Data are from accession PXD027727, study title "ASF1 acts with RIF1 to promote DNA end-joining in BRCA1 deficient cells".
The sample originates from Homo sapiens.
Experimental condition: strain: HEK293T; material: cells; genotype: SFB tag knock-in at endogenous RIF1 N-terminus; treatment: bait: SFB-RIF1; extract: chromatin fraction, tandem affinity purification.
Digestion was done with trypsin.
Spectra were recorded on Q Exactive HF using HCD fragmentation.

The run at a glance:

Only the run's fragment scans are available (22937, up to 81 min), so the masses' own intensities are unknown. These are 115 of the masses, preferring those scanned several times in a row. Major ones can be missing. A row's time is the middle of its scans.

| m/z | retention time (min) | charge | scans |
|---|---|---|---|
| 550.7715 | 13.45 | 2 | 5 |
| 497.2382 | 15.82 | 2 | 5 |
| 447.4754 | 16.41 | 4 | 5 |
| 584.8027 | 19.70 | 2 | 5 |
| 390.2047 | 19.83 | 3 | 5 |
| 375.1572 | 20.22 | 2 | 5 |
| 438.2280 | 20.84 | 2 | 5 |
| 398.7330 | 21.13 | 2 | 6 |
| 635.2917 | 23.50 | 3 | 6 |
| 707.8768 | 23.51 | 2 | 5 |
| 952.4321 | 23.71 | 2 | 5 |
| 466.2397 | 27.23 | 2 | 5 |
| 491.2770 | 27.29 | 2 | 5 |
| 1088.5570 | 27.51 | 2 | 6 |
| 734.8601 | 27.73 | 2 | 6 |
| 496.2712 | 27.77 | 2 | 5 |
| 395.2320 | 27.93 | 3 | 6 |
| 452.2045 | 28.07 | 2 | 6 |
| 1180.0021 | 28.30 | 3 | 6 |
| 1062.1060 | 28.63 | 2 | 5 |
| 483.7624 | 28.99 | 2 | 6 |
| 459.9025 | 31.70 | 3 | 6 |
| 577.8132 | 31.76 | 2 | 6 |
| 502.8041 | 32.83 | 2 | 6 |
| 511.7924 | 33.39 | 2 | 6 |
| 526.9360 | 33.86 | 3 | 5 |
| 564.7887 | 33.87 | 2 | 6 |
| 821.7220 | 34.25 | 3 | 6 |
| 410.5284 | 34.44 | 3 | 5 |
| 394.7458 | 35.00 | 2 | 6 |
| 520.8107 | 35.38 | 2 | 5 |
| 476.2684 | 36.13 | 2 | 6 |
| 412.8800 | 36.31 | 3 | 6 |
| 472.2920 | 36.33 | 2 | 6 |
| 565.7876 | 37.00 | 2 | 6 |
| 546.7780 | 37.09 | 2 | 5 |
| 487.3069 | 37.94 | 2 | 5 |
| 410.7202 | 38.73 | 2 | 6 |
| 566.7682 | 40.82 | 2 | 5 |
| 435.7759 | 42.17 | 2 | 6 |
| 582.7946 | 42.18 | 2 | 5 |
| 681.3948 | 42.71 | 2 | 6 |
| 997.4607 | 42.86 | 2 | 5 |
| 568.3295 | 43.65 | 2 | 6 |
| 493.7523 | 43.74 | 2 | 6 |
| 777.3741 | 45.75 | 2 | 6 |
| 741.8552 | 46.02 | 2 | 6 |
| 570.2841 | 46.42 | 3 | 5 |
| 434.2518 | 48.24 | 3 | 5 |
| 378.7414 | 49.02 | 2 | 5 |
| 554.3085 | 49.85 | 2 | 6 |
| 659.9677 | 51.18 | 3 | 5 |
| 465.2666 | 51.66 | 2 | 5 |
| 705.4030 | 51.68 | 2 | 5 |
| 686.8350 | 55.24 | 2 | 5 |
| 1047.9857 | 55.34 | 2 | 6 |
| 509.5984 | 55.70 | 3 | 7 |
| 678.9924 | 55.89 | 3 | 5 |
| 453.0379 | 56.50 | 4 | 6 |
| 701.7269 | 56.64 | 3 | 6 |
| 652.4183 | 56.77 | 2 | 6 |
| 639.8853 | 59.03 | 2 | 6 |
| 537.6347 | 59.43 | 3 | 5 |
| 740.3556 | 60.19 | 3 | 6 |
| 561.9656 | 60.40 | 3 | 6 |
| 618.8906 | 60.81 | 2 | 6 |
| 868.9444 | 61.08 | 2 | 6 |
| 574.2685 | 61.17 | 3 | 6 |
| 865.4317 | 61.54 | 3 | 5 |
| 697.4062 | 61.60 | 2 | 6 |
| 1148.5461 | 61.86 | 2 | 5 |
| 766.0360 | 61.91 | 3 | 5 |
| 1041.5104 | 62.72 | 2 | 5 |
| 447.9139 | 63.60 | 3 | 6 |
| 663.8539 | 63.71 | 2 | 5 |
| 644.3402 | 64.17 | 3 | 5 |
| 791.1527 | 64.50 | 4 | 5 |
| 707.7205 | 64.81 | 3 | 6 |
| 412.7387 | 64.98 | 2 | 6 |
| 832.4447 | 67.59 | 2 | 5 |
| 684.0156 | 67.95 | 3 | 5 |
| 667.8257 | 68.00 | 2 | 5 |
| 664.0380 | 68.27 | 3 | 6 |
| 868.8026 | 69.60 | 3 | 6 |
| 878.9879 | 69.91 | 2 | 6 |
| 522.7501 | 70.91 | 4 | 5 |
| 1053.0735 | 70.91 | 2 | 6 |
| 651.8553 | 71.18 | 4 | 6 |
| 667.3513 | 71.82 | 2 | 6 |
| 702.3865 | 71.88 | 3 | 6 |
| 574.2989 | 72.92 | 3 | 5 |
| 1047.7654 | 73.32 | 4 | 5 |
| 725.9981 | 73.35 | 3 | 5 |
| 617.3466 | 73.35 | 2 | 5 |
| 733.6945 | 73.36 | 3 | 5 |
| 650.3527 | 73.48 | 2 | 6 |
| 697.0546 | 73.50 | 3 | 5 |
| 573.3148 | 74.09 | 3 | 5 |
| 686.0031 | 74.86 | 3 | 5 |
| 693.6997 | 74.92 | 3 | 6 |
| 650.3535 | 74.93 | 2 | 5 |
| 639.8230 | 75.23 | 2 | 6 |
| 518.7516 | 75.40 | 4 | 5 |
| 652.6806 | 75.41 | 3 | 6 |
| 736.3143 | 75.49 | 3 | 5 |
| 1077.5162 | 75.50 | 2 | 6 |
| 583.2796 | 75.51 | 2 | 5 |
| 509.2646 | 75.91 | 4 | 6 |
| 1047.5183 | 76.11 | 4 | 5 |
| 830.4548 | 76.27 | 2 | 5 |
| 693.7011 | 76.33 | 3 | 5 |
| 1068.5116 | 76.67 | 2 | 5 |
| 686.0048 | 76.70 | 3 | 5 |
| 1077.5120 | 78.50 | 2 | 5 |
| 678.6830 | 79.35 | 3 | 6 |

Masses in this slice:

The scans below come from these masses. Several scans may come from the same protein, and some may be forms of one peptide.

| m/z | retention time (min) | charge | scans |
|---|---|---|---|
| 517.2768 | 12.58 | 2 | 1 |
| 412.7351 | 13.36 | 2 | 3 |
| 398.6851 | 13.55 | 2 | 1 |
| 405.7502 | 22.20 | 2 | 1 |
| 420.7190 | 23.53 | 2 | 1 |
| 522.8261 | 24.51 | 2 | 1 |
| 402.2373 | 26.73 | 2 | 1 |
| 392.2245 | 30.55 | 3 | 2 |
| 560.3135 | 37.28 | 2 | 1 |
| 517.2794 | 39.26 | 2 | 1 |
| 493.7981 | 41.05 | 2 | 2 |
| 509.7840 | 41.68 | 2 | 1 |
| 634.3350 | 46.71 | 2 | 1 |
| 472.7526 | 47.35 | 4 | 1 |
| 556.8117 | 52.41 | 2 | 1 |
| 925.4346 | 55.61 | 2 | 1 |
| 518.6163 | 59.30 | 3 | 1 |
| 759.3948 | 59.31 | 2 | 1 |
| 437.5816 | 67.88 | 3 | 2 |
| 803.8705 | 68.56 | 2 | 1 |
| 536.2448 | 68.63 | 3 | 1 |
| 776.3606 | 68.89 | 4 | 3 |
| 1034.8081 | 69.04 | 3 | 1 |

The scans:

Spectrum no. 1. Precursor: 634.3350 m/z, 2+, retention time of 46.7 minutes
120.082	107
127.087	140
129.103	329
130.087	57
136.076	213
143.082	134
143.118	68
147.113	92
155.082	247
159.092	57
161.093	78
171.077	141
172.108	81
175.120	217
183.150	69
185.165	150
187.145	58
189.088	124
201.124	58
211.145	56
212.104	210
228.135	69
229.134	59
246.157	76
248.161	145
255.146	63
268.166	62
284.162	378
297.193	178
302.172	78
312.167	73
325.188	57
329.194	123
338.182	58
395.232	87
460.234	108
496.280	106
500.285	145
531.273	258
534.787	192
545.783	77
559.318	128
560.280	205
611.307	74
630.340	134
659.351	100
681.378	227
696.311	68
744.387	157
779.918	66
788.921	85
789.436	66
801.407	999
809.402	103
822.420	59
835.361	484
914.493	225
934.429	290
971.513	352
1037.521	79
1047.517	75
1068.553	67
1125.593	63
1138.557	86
Fragment matches: b2 143.082, a3 172.108, y1 175.120, int(GPG) 212.104, int(GLG) 228.135, y2-17 255.146, int(PGL) 268.166, y3-17 312.167, int(GPGL) 325.188, y3 329.194, y4 460.234, y5 531.273, y11^2 534.787, y6 630.340, y7 744.387, y8 801.407, y9 914.493, y10 971.513, y12 1125.593
Candidate: AAGPGLGNVAMGPR (prob. 99%)
Protein: AT-rich interactive domain-containing protein 1A (ARID1A, O14497)

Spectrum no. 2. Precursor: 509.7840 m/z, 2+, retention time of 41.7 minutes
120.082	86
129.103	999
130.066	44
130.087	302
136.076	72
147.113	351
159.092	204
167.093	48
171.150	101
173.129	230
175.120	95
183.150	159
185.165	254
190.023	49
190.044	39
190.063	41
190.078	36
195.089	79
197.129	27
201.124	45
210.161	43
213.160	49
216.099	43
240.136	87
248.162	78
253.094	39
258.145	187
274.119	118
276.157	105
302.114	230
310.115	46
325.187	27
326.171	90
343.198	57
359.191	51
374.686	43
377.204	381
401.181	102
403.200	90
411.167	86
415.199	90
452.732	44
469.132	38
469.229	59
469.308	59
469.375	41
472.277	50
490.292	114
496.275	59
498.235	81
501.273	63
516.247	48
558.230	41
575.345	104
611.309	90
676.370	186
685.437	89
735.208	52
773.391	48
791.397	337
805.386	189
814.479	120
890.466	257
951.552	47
Fragment matches: y1-18 129.103, y1-17 130.087, y1 147.113, immonium W 159.092, b2-18 210.161, y2-18 258.145, y2 276.157, b3-18 325.187, b3-17 326.171, b3 343.198, y3-18 359.191, y3 377.204, int(VDW) 401.181, int(DWL) 415.199, y4-18 472.277, y4 490.292, precursor-17^2 501.273, int(DWLT) 516.247, y5 676.370, y6-18 773.391, y6 791.397, y7 890.466
Candidate: KVDWLTEK (prob. 99%)
Protein: Eukaryotic initiation factor 4A-III (EIF4A3, P38919) (or a close relative)

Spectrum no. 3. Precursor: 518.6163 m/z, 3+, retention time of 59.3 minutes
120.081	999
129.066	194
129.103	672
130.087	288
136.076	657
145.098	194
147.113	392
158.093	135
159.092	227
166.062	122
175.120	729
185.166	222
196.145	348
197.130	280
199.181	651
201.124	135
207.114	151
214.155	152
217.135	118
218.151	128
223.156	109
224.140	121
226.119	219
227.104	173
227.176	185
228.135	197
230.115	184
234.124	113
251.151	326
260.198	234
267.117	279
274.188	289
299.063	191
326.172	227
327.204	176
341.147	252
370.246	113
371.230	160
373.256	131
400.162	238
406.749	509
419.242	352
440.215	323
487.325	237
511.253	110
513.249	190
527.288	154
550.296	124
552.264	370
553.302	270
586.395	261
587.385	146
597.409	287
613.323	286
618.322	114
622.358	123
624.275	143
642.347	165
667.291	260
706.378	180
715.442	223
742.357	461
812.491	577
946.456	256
Fragment matches: immonium F 120.081, y1-18 129.103, y1-17 130.087, y1 147.113, b2 230.115, y2 260.198, b3-17 326.172, int(VVQ) 327.204, y3-18 370.246, y3-17 371.230, int(HFD) 400.162, y7^2 406.749, y4 487.325, int(IHFD) 513.249, int(PEVVQ) 553.302, y5 586.395, y6 715.442, b6 742.357, y7 812.491
Candidate: TQIHFDPEVVQIK (prob. 99%)
Protein: MAP3K12-binding inhibitory protein 1 (MBIP, Q9NS73)

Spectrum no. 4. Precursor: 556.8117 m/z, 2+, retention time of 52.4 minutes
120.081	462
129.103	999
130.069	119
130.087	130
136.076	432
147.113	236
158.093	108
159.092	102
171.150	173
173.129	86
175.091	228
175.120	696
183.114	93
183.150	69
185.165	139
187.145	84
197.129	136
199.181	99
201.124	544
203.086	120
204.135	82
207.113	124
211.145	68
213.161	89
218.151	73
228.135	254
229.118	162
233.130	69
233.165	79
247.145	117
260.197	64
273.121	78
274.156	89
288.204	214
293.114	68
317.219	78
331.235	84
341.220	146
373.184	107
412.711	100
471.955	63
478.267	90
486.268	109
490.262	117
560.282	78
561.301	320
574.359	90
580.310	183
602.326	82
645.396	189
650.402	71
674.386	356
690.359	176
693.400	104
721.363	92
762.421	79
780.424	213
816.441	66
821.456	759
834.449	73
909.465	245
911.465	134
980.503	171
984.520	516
Fragment matches: immonium F 120.081, immonium Y 136.076, y1-17 158.093, y1 175.120, y2-17 273.121, b2-18 274.156, y4 490.262, y5 561.301, y6 674.386, y7 821.456, y8 984.520
Candidate: KYFLASLDR (prob. 99%)
Protein: RNA polymerase-associated protein CTR9 homolog (CTR9, Q6PD62)

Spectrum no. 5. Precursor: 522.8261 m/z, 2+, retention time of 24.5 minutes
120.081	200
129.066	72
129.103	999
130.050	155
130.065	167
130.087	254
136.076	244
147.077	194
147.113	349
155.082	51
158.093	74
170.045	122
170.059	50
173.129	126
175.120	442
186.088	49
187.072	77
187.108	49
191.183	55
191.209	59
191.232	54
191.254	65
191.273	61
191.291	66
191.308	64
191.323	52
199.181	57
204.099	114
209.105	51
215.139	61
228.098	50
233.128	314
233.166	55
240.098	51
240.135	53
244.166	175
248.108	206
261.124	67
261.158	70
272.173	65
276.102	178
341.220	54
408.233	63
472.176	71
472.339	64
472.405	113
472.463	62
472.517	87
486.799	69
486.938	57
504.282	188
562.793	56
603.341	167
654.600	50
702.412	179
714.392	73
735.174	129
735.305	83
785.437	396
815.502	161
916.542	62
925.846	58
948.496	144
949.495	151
Fragment matches: y1-18 129.103, y1-17 130.087, y1 147.113, y5 504.282, y6 603.341, y7 702.412, y8 815.502, y9 916.542
Candidate: KTIVVGNVSK (prob. 99%)
Protein: YEATS domain-containing protein 2 (YEATS2, Q9ULM3)

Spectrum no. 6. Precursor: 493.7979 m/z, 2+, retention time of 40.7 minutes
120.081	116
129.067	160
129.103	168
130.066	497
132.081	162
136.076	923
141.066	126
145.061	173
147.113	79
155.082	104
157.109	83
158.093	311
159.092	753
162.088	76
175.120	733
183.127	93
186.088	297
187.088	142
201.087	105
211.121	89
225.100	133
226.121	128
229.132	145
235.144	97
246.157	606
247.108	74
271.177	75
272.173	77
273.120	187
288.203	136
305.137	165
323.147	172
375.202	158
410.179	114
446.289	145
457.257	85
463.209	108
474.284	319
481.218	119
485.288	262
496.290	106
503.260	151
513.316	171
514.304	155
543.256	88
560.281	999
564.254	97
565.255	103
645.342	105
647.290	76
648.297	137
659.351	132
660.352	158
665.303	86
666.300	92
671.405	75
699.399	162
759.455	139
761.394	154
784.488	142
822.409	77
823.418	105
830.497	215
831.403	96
Fragment matches: immonium F 120.081, y1-18 157.109, y1-17 158.093, y1 175.120, b2-17 211.121, b4-17^2 229.132, y2-17 271.177, y2 288.203, a4 446.289, b4-17 457.257, b4 474.284, precursor-17^2 485.288, y4-17 496.290, y4 513.316, a6 671.405, b6 699.399, y6 759.455, y7 830.497
Candidate: RAFVPQLR (prob. 99%)
Protein: SWI/SNF-related matrix-associated actin-dependent regulator of chromatin subfamily A member 4 (SMARCA4, P51532)

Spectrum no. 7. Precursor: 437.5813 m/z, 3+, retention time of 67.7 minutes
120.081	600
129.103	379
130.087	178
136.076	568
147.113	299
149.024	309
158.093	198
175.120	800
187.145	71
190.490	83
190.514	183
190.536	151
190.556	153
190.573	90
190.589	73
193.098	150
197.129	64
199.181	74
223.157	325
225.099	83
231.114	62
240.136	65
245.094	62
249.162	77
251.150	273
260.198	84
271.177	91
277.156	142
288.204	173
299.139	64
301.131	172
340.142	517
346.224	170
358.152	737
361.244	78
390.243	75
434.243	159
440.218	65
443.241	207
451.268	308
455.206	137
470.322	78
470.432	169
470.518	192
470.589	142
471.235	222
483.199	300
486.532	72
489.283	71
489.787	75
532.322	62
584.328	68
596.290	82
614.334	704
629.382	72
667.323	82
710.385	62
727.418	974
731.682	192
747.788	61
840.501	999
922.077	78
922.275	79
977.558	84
Fragment matches: immonium Y 136.076, y1-17 158.093, y1 175.120, int(HL-28) 223.157, int(LY-28) 249.162, int(HL) 251.150, y2-17 271.177, int(LY) 277.156, y2 288.204, int(YH) 301.131, int(GYH) 358.152, int(LLY) 390.243, y3-17 434.243, int(LYY) 440.218, a4 443.241, y3 451.268, b4 471.235, y7^2 489.283, y7^2+i 489.787, b5 584.328, y4 614.334, y5-17 710.385, y5 727.418, y6 840.501, y7 977.558
Candidate: IGYHLLYYLR (prob. 99%)
Protein: Integrator complex subunit 3 (INTS3, Q68E01)

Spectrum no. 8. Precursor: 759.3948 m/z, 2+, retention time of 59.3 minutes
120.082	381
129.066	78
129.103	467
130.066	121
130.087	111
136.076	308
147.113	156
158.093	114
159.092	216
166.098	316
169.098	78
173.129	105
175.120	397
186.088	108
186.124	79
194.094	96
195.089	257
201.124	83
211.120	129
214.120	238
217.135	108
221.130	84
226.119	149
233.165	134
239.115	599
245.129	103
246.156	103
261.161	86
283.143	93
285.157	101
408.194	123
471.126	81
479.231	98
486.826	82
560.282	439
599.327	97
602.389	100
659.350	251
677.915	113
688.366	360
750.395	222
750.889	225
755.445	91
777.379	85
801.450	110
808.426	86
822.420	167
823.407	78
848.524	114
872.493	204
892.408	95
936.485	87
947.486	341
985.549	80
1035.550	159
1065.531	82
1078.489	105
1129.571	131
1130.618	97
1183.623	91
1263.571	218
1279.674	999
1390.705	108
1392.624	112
Fragment matches: immonium F 120.082, immonium Y 136.076, y1-17 158.093, y1 175.120, a2 211.120, b2 239.115, int(PFY) 408.194, int(PFYA) 479.231, y6 688.366, precursor-18^2 750.395, y7 801.450, y8 872.493, y9 1035.550, y11 1279.674
Candidate: HTPFYALPSSLER (prob. 99%)
Protein: YEATS domain-containing protein 2 (YEATS2, Q9ULM3)

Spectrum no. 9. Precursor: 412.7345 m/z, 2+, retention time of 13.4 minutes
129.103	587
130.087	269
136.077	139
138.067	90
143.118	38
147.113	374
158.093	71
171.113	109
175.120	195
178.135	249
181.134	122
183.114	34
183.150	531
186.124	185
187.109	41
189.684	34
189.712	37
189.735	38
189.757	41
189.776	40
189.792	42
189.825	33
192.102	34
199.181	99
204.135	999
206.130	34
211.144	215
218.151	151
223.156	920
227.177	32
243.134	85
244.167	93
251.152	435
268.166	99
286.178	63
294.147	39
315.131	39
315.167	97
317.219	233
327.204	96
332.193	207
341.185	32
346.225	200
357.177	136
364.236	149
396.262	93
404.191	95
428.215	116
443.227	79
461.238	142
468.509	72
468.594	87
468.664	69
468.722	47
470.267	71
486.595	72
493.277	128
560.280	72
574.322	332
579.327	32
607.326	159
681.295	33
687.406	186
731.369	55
Fragment matches: y1-18 129.103, y1-17 130.087, y1 147.113, y2 218.151, a2 223.156, b2 251.152, int(ENA) 315.131, y3-17 315.167, y3 332.193, b3-18 346.225, int(IEN) 357.177, b3 364.236, int(IENA) 428.215, y4-18 443.227, y4 461.238, b4 493.277, y5 574.322, a5 579.327, b5 607.326, y6 687.406
Candidate: HIIENAK (prob. 98%)
Protein: SWI/SNF-related matrix-associated actin-dependent regulator of chromatin subfamily A member 4 (SMARCA4, P51532) (or a close relative)

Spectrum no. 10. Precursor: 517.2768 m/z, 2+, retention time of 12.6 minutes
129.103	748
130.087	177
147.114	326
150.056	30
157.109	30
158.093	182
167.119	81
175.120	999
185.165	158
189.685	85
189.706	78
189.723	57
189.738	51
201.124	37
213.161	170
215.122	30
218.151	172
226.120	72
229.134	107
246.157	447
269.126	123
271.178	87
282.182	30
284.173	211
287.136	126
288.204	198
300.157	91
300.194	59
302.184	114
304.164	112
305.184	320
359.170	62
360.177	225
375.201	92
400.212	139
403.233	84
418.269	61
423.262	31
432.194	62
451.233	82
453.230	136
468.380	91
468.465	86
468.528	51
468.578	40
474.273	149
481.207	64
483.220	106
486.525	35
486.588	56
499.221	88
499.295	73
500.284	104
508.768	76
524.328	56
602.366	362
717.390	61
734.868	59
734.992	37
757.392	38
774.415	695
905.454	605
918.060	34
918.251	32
Fragment matches: y1-18 157.109, y1-17 158.093, y1 175.120, y2-17 229.134, y2 246.157, int(VEA) 300.157, y3 375.201, b4 432.194, y8^2 453.230, y4 474.273, precursor-17^2 508.768, y5 602.366, y6 717.390, y7-17 757.392, y7 774.415, y8 905.454
Candidate: KMGDKVEAR (prob. 99%)
Protein: Pyruvate carboxylase, mitochondrial (PC, P11498)

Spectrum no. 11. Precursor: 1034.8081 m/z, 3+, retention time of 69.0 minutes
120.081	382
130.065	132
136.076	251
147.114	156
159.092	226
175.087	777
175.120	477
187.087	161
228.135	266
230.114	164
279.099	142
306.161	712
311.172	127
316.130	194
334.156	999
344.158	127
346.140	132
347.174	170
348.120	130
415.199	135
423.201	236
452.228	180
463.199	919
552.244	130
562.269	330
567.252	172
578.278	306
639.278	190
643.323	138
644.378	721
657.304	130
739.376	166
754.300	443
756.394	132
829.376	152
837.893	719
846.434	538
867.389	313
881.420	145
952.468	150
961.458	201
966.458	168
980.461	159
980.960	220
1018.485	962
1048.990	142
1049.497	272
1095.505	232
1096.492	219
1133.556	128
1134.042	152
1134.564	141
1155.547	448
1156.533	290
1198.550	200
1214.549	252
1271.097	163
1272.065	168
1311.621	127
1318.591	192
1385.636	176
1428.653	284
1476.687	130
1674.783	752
Fragment matches: immonium F 120.081, immonium Y 136.076, immonium W 159.092, y1 175.120, a2 306.161, int(WE) 316.130, b2 334.156, int(WEV) 415.199, int(HGID) 423.201, b3 463.199, b4 562.269, y10^2 578.278, y5 644.378, int(PTGTYH) 657.304, y15-17^2 829.376, y15^2 837.893, y7 846.434, y8 961.458, y18^2 980.461, y18^2+i 980.960, y9 1018.485, y19^2 1048.990, y19^2+i 1049.497, y10 1155.547, y22^2 1214.549, y23^2 1271.097, y24-18^2 1311.621, y11 1318.591, b12 1428.653, y13 1476.687, y15 1674.783
Candidate: FWEVISDEHGIDPTGTYHGDSDLQLDR (prob. 99%)
Protein: Tubulin beta chain (TUBB, P07437)

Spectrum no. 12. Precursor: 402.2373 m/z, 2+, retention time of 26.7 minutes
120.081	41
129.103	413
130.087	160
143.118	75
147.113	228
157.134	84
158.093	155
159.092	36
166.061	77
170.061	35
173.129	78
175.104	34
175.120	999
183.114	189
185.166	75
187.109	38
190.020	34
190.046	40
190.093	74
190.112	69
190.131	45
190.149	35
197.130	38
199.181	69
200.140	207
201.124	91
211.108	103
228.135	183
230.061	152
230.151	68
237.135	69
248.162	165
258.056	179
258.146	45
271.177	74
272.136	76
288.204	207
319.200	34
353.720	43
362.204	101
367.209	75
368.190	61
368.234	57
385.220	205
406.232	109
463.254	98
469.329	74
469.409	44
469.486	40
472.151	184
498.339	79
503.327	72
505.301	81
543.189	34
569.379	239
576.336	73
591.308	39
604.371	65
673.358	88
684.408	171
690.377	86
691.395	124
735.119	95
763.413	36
Fragment matches: y1-18 129.103, y1-17 130.087, y1 147.113, a2 200.140, b2-17 211.108, b2 228.135, y2-18 230.151, y2 248.162, y3 362.204, y4 463.254, y5 576.336, y6-17 673.358, y6 690.377
Candidate: LNLTNTK (prob. 99%)
Protein: Integrator complex subunit 3 (INTS3, Q68E01)

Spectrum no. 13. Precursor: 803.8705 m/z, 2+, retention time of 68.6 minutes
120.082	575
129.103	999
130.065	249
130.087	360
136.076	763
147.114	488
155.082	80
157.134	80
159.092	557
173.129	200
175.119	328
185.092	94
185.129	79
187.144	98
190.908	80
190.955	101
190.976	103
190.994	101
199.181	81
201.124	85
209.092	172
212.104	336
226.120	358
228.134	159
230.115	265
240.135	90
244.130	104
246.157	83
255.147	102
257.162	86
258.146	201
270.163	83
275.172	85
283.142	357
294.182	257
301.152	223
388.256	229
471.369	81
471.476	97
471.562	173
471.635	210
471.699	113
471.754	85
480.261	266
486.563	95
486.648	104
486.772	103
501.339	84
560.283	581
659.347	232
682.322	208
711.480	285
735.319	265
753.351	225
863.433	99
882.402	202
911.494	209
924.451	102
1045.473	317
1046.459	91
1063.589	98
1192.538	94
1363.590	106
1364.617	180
Fragment matches: immonium F 120.082, y1-18 129.103, y1-17 130.087, immonium Y 136.076, y1 147.114, immonium W 159.092, b2-18 226.120, b2 244.130, b3-18 283.142, y2 294.182, b3 301.152, y3 480.261, y5 682.322, y6 753.351, y7 882.402, y8 1045.473, y9 1192.538, y11 1363.590
Candidate: DKGNFYEASDWFK (prob. 90%)
Protein: RNA polymerase-associated protein CTR9 homolog (CTR9, Q6PD62)

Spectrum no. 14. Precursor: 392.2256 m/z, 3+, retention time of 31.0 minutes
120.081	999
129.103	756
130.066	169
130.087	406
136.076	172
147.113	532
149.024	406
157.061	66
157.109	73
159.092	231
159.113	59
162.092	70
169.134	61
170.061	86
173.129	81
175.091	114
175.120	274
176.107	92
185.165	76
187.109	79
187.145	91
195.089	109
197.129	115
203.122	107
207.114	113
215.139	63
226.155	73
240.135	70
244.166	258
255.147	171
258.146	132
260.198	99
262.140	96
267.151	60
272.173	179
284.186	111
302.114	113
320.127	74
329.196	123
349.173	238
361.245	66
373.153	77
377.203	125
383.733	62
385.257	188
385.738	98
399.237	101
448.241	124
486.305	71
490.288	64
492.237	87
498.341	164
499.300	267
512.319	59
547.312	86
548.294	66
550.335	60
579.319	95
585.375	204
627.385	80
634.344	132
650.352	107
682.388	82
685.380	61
Relative to scan 2, the neutral mass is about 156.10 Da heavier. Recurring here: scan 2's y1, y3 and y4. Moved by the same mass: that scan's b3 to 499.300 (b4 here).
Fragment matches: y1-18 129.103, y2-17^2 130.066, y1-17 130.087, y1 147.113, immonium W 159.092, y2-18 258.146, y3 377.203, y4 490.288, b4 499.300, b5 685.380
Candidate: RKVDWLTEK (prob. 99%)
Protein: Eukaryotic initiation factor 4A-III (EIF4A3, P38919) (or a close relative)

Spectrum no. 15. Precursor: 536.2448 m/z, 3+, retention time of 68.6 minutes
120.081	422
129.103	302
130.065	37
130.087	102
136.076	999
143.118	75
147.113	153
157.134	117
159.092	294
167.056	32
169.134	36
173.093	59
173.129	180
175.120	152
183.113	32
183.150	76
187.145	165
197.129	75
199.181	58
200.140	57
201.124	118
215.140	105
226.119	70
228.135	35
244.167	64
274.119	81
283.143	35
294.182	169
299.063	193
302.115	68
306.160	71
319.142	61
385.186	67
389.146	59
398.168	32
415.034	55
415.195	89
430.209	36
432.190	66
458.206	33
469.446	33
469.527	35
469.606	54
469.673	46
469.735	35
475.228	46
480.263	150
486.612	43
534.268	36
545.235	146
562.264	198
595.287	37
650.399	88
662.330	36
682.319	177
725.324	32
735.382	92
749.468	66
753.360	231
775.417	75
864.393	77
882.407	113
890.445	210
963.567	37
Same neutral mass as scan 13, at another charge and at about the same time. Recurring here: that scan's y1, y2, y3, y5, y6 and y7.
Fragment matches: immonium F 120.081, y1-18 129.103, y1-17 130.087, immonium Y 136.076, y1 147.113, immonium W 159.092, b2-18 226.119, int(DW-28) 274.119, b3-18 283.143, y2 294.182, int(DW) 302.115, int(GNF) 319.142, int(SDW) 389.146, b4-17 398.168, b4 415.195, y3 480.263, a5 534.268, b5-17 545.235, b5 562.264, y4 595.287, y5 682.319, b6 725.324, y6 753.360, y7-18 864.393, y7 882.407
Candidate: DKGNFYEASDWFK (prob. 99%)
Protein: RNA polymerase-associated protein CTR9 homolog (CTR9, Q6PD62)

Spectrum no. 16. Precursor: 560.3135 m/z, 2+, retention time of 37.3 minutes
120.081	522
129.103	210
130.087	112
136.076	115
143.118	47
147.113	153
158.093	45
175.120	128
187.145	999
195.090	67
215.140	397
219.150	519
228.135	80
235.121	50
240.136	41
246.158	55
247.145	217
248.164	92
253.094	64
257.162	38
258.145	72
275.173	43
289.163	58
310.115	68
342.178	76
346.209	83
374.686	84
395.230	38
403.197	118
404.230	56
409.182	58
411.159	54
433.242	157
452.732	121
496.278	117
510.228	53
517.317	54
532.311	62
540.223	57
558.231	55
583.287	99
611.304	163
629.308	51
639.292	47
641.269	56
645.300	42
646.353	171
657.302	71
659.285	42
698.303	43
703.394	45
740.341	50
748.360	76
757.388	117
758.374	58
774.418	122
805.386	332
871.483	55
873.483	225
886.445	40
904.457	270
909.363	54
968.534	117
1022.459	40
Fragment matches: immonium F 120.081, y1-18 129.103, y1-17 130.087, y1 147.113, a2 219.150, b2 247.145, y2-18 257.162, y2-17 258.145, y2 275.173, int(VQN) 342.178, y4 433.242, y5 532.311, y6 646.353, b7-17 757.388, b7 774.418, y8 873.483
Candidate: FVVQNVSAQK (prob. 99%)
Protein: Heat shock protein 105 kDa (HSPH1, Q92598)

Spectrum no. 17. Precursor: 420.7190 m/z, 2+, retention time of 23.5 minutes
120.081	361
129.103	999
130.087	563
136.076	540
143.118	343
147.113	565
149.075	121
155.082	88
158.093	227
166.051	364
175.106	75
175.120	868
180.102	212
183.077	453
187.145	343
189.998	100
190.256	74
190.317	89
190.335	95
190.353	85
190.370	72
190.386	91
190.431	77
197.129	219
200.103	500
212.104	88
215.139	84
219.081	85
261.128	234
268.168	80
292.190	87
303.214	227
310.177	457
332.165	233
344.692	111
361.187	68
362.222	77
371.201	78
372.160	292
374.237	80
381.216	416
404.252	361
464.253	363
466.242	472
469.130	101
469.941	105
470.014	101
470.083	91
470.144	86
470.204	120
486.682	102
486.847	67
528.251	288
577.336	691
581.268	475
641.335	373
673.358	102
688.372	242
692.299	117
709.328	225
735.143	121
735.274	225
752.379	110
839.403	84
Fragment matches: y1-18 129.103, y1-17 130.087, immonium Y 136.076, y1 147.113, b2-17 183.077, b2 200.103, y2 310.177, int(IM(+15.99)A) 332.165, y3 381.216, y4-64 464.253, y4 528.251, y5-64 577.336, y5 641.335
Candidate: AQIM(+15.99)AYK (prob. 90%)
Protein: SWI/SNF-related matrix-associated actin-dependent regulator of chromatin subfamily A member 4 (SMARCA4, P51532)

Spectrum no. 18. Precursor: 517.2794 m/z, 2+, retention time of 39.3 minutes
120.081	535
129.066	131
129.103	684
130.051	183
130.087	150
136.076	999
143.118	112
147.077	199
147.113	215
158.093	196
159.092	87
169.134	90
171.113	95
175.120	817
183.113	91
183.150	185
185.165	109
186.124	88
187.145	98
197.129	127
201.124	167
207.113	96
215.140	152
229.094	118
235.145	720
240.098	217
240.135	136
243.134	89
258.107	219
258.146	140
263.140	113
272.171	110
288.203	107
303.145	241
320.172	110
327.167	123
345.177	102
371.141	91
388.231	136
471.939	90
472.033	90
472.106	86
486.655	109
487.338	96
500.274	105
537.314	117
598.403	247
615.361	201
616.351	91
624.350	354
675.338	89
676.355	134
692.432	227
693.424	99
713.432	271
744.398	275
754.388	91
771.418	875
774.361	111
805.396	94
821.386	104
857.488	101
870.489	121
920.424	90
Fragment matches: immonium F 120.081, immonium Y 136.076, y1-17 158.093, y1 175.120, a2 235.145, b2 263.140, y4 537.314, y5 624.350, y6-17 754.388, y6 771.418, y7 870.489
Candidate: YVFSAYKR (prob. 99%)
Protein: Polynucleotide 5'-hydroxyl-kinase NOL9 (NOL9, Q5SY16)

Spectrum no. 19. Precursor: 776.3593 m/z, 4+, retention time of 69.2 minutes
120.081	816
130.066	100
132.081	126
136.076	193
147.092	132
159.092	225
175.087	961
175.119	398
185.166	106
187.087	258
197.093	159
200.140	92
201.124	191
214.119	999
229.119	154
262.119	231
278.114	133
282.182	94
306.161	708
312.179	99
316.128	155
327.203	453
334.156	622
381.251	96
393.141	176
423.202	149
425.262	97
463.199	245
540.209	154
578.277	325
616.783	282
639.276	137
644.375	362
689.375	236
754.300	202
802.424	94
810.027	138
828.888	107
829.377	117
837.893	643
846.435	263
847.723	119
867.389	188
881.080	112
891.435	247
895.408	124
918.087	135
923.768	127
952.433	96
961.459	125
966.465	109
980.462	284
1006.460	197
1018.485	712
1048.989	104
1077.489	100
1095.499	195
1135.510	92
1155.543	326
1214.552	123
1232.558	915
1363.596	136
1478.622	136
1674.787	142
The same neutral mass as scan 11, at another charge and at about the same time. The peaks in common include scan 11's y9, y10, y10^2, y15, y15^2, y18^2, y19^2 and y22^2.
Fragment matches: immonium F 120.081, immonium Y 136.076, immonium W 159.092, y1 175.119, int(IS) 201.124, int(EV) 229.119, a2 306.161, int(WE) 316.128, b2 334.156, int(HGID) 423.202, b3 463.199, y10^2 578.277, y5 644.375, y22^3 810.027, y15-18^2 828.888, y15-17^2 829.377, y15^2 837.893, y7 846.435, y23^3 847.723, y16^2 895.408, y25^3 923.768, y8 961.459, y18^2 980.462, b8 1006.460, y9 1018.485, y19^2 1048.989, y10 1155.543, y22^2 1214.552, y15 1674.787
Candidate: FWEVISDEHGIDPTGTYHGDSDLQLDR (prob. 99%)
Protein: Tubulin beta chain (TUBB, P07437)

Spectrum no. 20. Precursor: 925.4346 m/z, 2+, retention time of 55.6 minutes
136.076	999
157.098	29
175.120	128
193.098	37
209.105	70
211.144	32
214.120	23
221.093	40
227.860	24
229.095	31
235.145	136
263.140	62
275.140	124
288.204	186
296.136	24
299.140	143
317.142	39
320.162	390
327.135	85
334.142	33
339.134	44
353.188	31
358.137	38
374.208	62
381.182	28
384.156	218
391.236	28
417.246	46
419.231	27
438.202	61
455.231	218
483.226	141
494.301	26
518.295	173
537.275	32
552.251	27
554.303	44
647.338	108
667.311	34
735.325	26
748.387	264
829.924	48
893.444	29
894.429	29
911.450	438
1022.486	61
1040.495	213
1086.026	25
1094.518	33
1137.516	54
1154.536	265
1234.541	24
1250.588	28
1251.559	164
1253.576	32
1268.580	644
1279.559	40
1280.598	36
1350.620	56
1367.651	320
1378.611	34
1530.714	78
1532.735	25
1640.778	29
Fragment matches: immonium Y 136.076, b2 157.098, y1 175.120, int(GY-28) 193.098, int(VN) 214.120, int(GY) 221.093, int(NN) 229.095, int(YV-28) 235.145, int(YV) 263.140, y2 288.204, int(YY-28) 299.140, b3 320.162, int(YY) 327.135, int(NNE) 358.137, int(GYY) 384.156, y3 417.246, a4 455.231, b4 483.226, y4 518.295, y5 647.338, y6 748.387, y7-18 893.444, y7-17 894.429, y7 911.450, y8-18 1022.486, y8 1040.495, y9-17 1137.516, y9 1154.536, y10-17 1251.559, y10 1268.580, y11-17 1350.620, y11 1367.651, y12 1530.714
Candidate: VGYYVNNEYTETELR (prob. 99%)
Protein: Histone chaperone ASF1A (ASF1A, Q9Y294)

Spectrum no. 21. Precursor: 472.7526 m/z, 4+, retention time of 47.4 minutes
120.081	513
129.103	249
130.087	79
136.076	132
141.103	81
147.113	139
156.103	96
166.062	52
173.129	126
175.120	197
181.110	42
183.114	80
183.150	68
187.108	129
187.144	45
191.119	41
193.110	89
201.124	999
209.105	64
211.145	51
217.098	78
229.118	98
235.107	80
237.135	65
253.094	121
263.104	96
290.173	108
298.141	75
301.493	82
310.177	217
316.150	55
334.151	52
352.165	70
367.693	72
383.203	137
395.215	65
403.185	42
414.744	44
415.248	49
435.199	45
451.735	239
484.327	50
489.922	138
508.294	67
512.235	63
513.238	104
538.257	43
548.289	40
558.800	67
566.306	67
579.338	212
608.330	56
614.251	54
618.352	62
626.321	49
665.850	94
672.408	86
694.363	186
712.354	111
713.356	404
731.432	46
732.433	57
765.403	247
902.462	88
Fragment matches: no ion series assigned
Candidate: no reliable match

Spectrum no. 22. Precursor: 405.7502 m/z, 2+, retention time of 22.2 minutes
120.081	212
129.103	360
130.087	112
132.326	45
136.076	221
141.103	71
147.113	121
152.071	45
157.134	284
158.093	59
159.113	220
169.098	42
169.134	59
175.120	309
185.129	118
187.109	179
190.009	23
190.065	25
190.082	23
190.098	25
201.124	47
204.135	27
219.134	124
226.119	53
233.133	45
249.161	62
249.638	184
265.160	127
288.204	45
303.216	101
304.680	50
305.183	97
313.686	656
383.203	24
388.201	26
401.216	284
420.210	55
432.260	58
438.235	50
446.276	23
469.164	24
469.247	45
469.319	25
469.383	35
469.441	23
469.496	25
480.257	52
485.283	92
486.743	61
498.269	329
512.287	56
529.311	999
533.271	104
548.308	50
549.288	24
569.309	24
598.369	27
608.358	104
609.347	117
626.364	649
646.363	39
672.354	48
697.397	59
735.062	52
Fragment matches: immonium F 120.081, y1-18 129.103, y1-17 130.087, y1 147.113, a2 157.134, b2 185.129, y2-17 187.109, y2 204.135, y4^2 249.638, y5^2 313.686, y4-18 480.257, y4 498.269, y5-17 609.347, y5 626.364, b6-18 646.363, y6 697.397
Candidate: IAKFFGK (prob. 95%)
Protein: Heat shock protein 105 kDa (HSPH1, Q92598)

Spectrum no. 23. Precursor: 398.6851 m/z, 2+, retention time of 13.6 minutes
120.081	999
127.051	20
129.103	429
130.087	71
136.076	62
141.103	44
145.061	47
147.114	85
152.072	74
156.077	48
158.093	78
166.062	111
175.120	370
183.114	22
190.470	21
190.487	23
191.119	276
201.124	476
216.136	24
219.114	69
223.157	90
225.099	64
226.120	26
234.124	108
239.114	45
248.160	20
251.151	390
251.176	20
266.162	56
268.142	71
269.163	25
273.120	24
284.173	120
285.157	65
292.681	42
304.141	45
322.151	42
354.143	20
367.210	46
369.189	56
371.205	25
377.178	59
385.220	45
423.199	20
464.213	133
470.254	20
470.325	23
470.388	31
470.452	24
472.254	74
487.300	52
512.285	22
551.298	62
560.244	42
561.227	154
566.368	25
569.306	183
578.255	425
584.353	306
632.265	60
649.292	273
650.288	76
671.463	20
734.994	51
Fragment matches: immonium F 120.081, y1-17 158.093, y1 175.120, a2 191.119, b2 219.114, y2-17 273.120, y3 377.178, y4 464.213, y5-18 560.244, y5-17 561.227, y5 578.255, y6-17 632.265, y6 649.292
Candidate: FANSSDR (prob. 99%)
Protein: Zinc finger protein ZIC 2 (ZIC2, O95409) (or a close relative)

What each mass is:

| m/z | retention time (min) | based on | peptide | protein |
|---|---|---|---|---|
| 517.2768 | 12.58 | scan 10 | KMGDKVEAR | PC |
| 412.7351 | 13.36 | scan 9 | HIIENAK | SMARCA4 (or a close relative) |
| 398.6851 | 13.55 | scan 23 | FANSSDR | ZIC2 (or a close relative) |
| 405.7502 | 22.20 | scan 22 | IAKFFGK | HSPH1 |
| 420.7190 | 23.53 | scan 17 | AQIM(+15.99)AYK | SMARCA4 |
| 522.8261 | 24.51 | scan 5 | KTIVVGNVSK | YEATS2 |
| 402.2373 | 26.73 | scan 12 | LNLTNTK | INTS3 |
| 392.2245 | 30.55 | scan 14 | RKVDWLTEK | EIF4A3 (or a close relative) |
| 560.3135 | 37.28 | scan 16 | FVVQNVSAQK | HSPH1 |
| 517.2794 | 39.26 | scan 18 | YVFSAYKR | NOL9 |
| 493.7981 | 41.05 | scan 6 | RAFVPQLR | SMARCA4 |
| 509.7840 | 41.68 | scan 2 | KVDWLTEK | EIF4A3 (or a close relative) |
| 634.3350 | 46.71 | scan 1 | AAGPGLGNVAMGPR | ARID1A |
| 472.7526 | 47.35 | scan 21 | unknown | - |
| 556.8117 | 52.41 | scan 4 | KYFLASLDR | CTR9 |
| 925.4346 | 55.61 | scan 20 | VGYYVNNEYTETELR | ASF1A |
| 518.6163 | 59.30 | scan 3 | TQIHFDPEVVQIK | MBIP |
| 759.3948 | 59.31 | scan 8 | HTPFYALPSSLER | YEATS2 |
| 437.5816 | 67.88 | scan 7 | IGYHLLYYLR | INTS3 |
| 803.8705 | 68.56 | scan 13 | DKGNFYEASDWFK | CTR9 |
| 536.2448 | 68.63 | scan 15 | DKGNFYEASDWFK | CTR9 |
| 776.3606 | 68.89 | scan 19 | FWEVISDEHGIDPTGTYHGDSDLQLDR | TUBB |
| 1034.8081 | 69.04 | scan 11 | FWEVISDEHGIDPTGTYHGDSDLQLDR | TUBB |

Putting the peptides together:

- Scans 2 and 14: 2 peptides of Eukaryotic initiation factor 4A-III (EIF4A3, P38919). These scans cover residues 288-296 of its 411 residues. Each could also come from a close relative.
- Scans 4, 13 and 15: 2 peptides of RNA polymerase-associated protein CTR9 homolog (CTR9, Q6PD62). These scans cover residues 472-480 and 543-555 of its 1173 residues.
- Scans 5 and 8: 2 peptides of YEATS domain-containing protein 2 (YEATS2, Q9ULM3). These scans cover residues 208-217 and 394-406 of its 1422 residues.
- Scans 6, 9 and 17: 3 peptides of SWI/SNF-related matrix-associated actin-dependent regulator of chromatin subfamily A member 4 (SMARCA4, P51532). These scans cover residues 182-188, 705-711 and 842-849 of its 1647 residues. 1 of the peptides could also come from a close relative.
- Scans 7 and 12: 2 peptides of Integrator complex subunit 3 (INTS3, Q68E01). These scans cover residues 687-696 and 933-939 of its 1043 residues.
- Scans 16 and 22: 2 peptides of Heat shock protein 105 kDa (HSPH1, Q92598). These scans cover residues 354-360 and 462-471 of its 858 residues.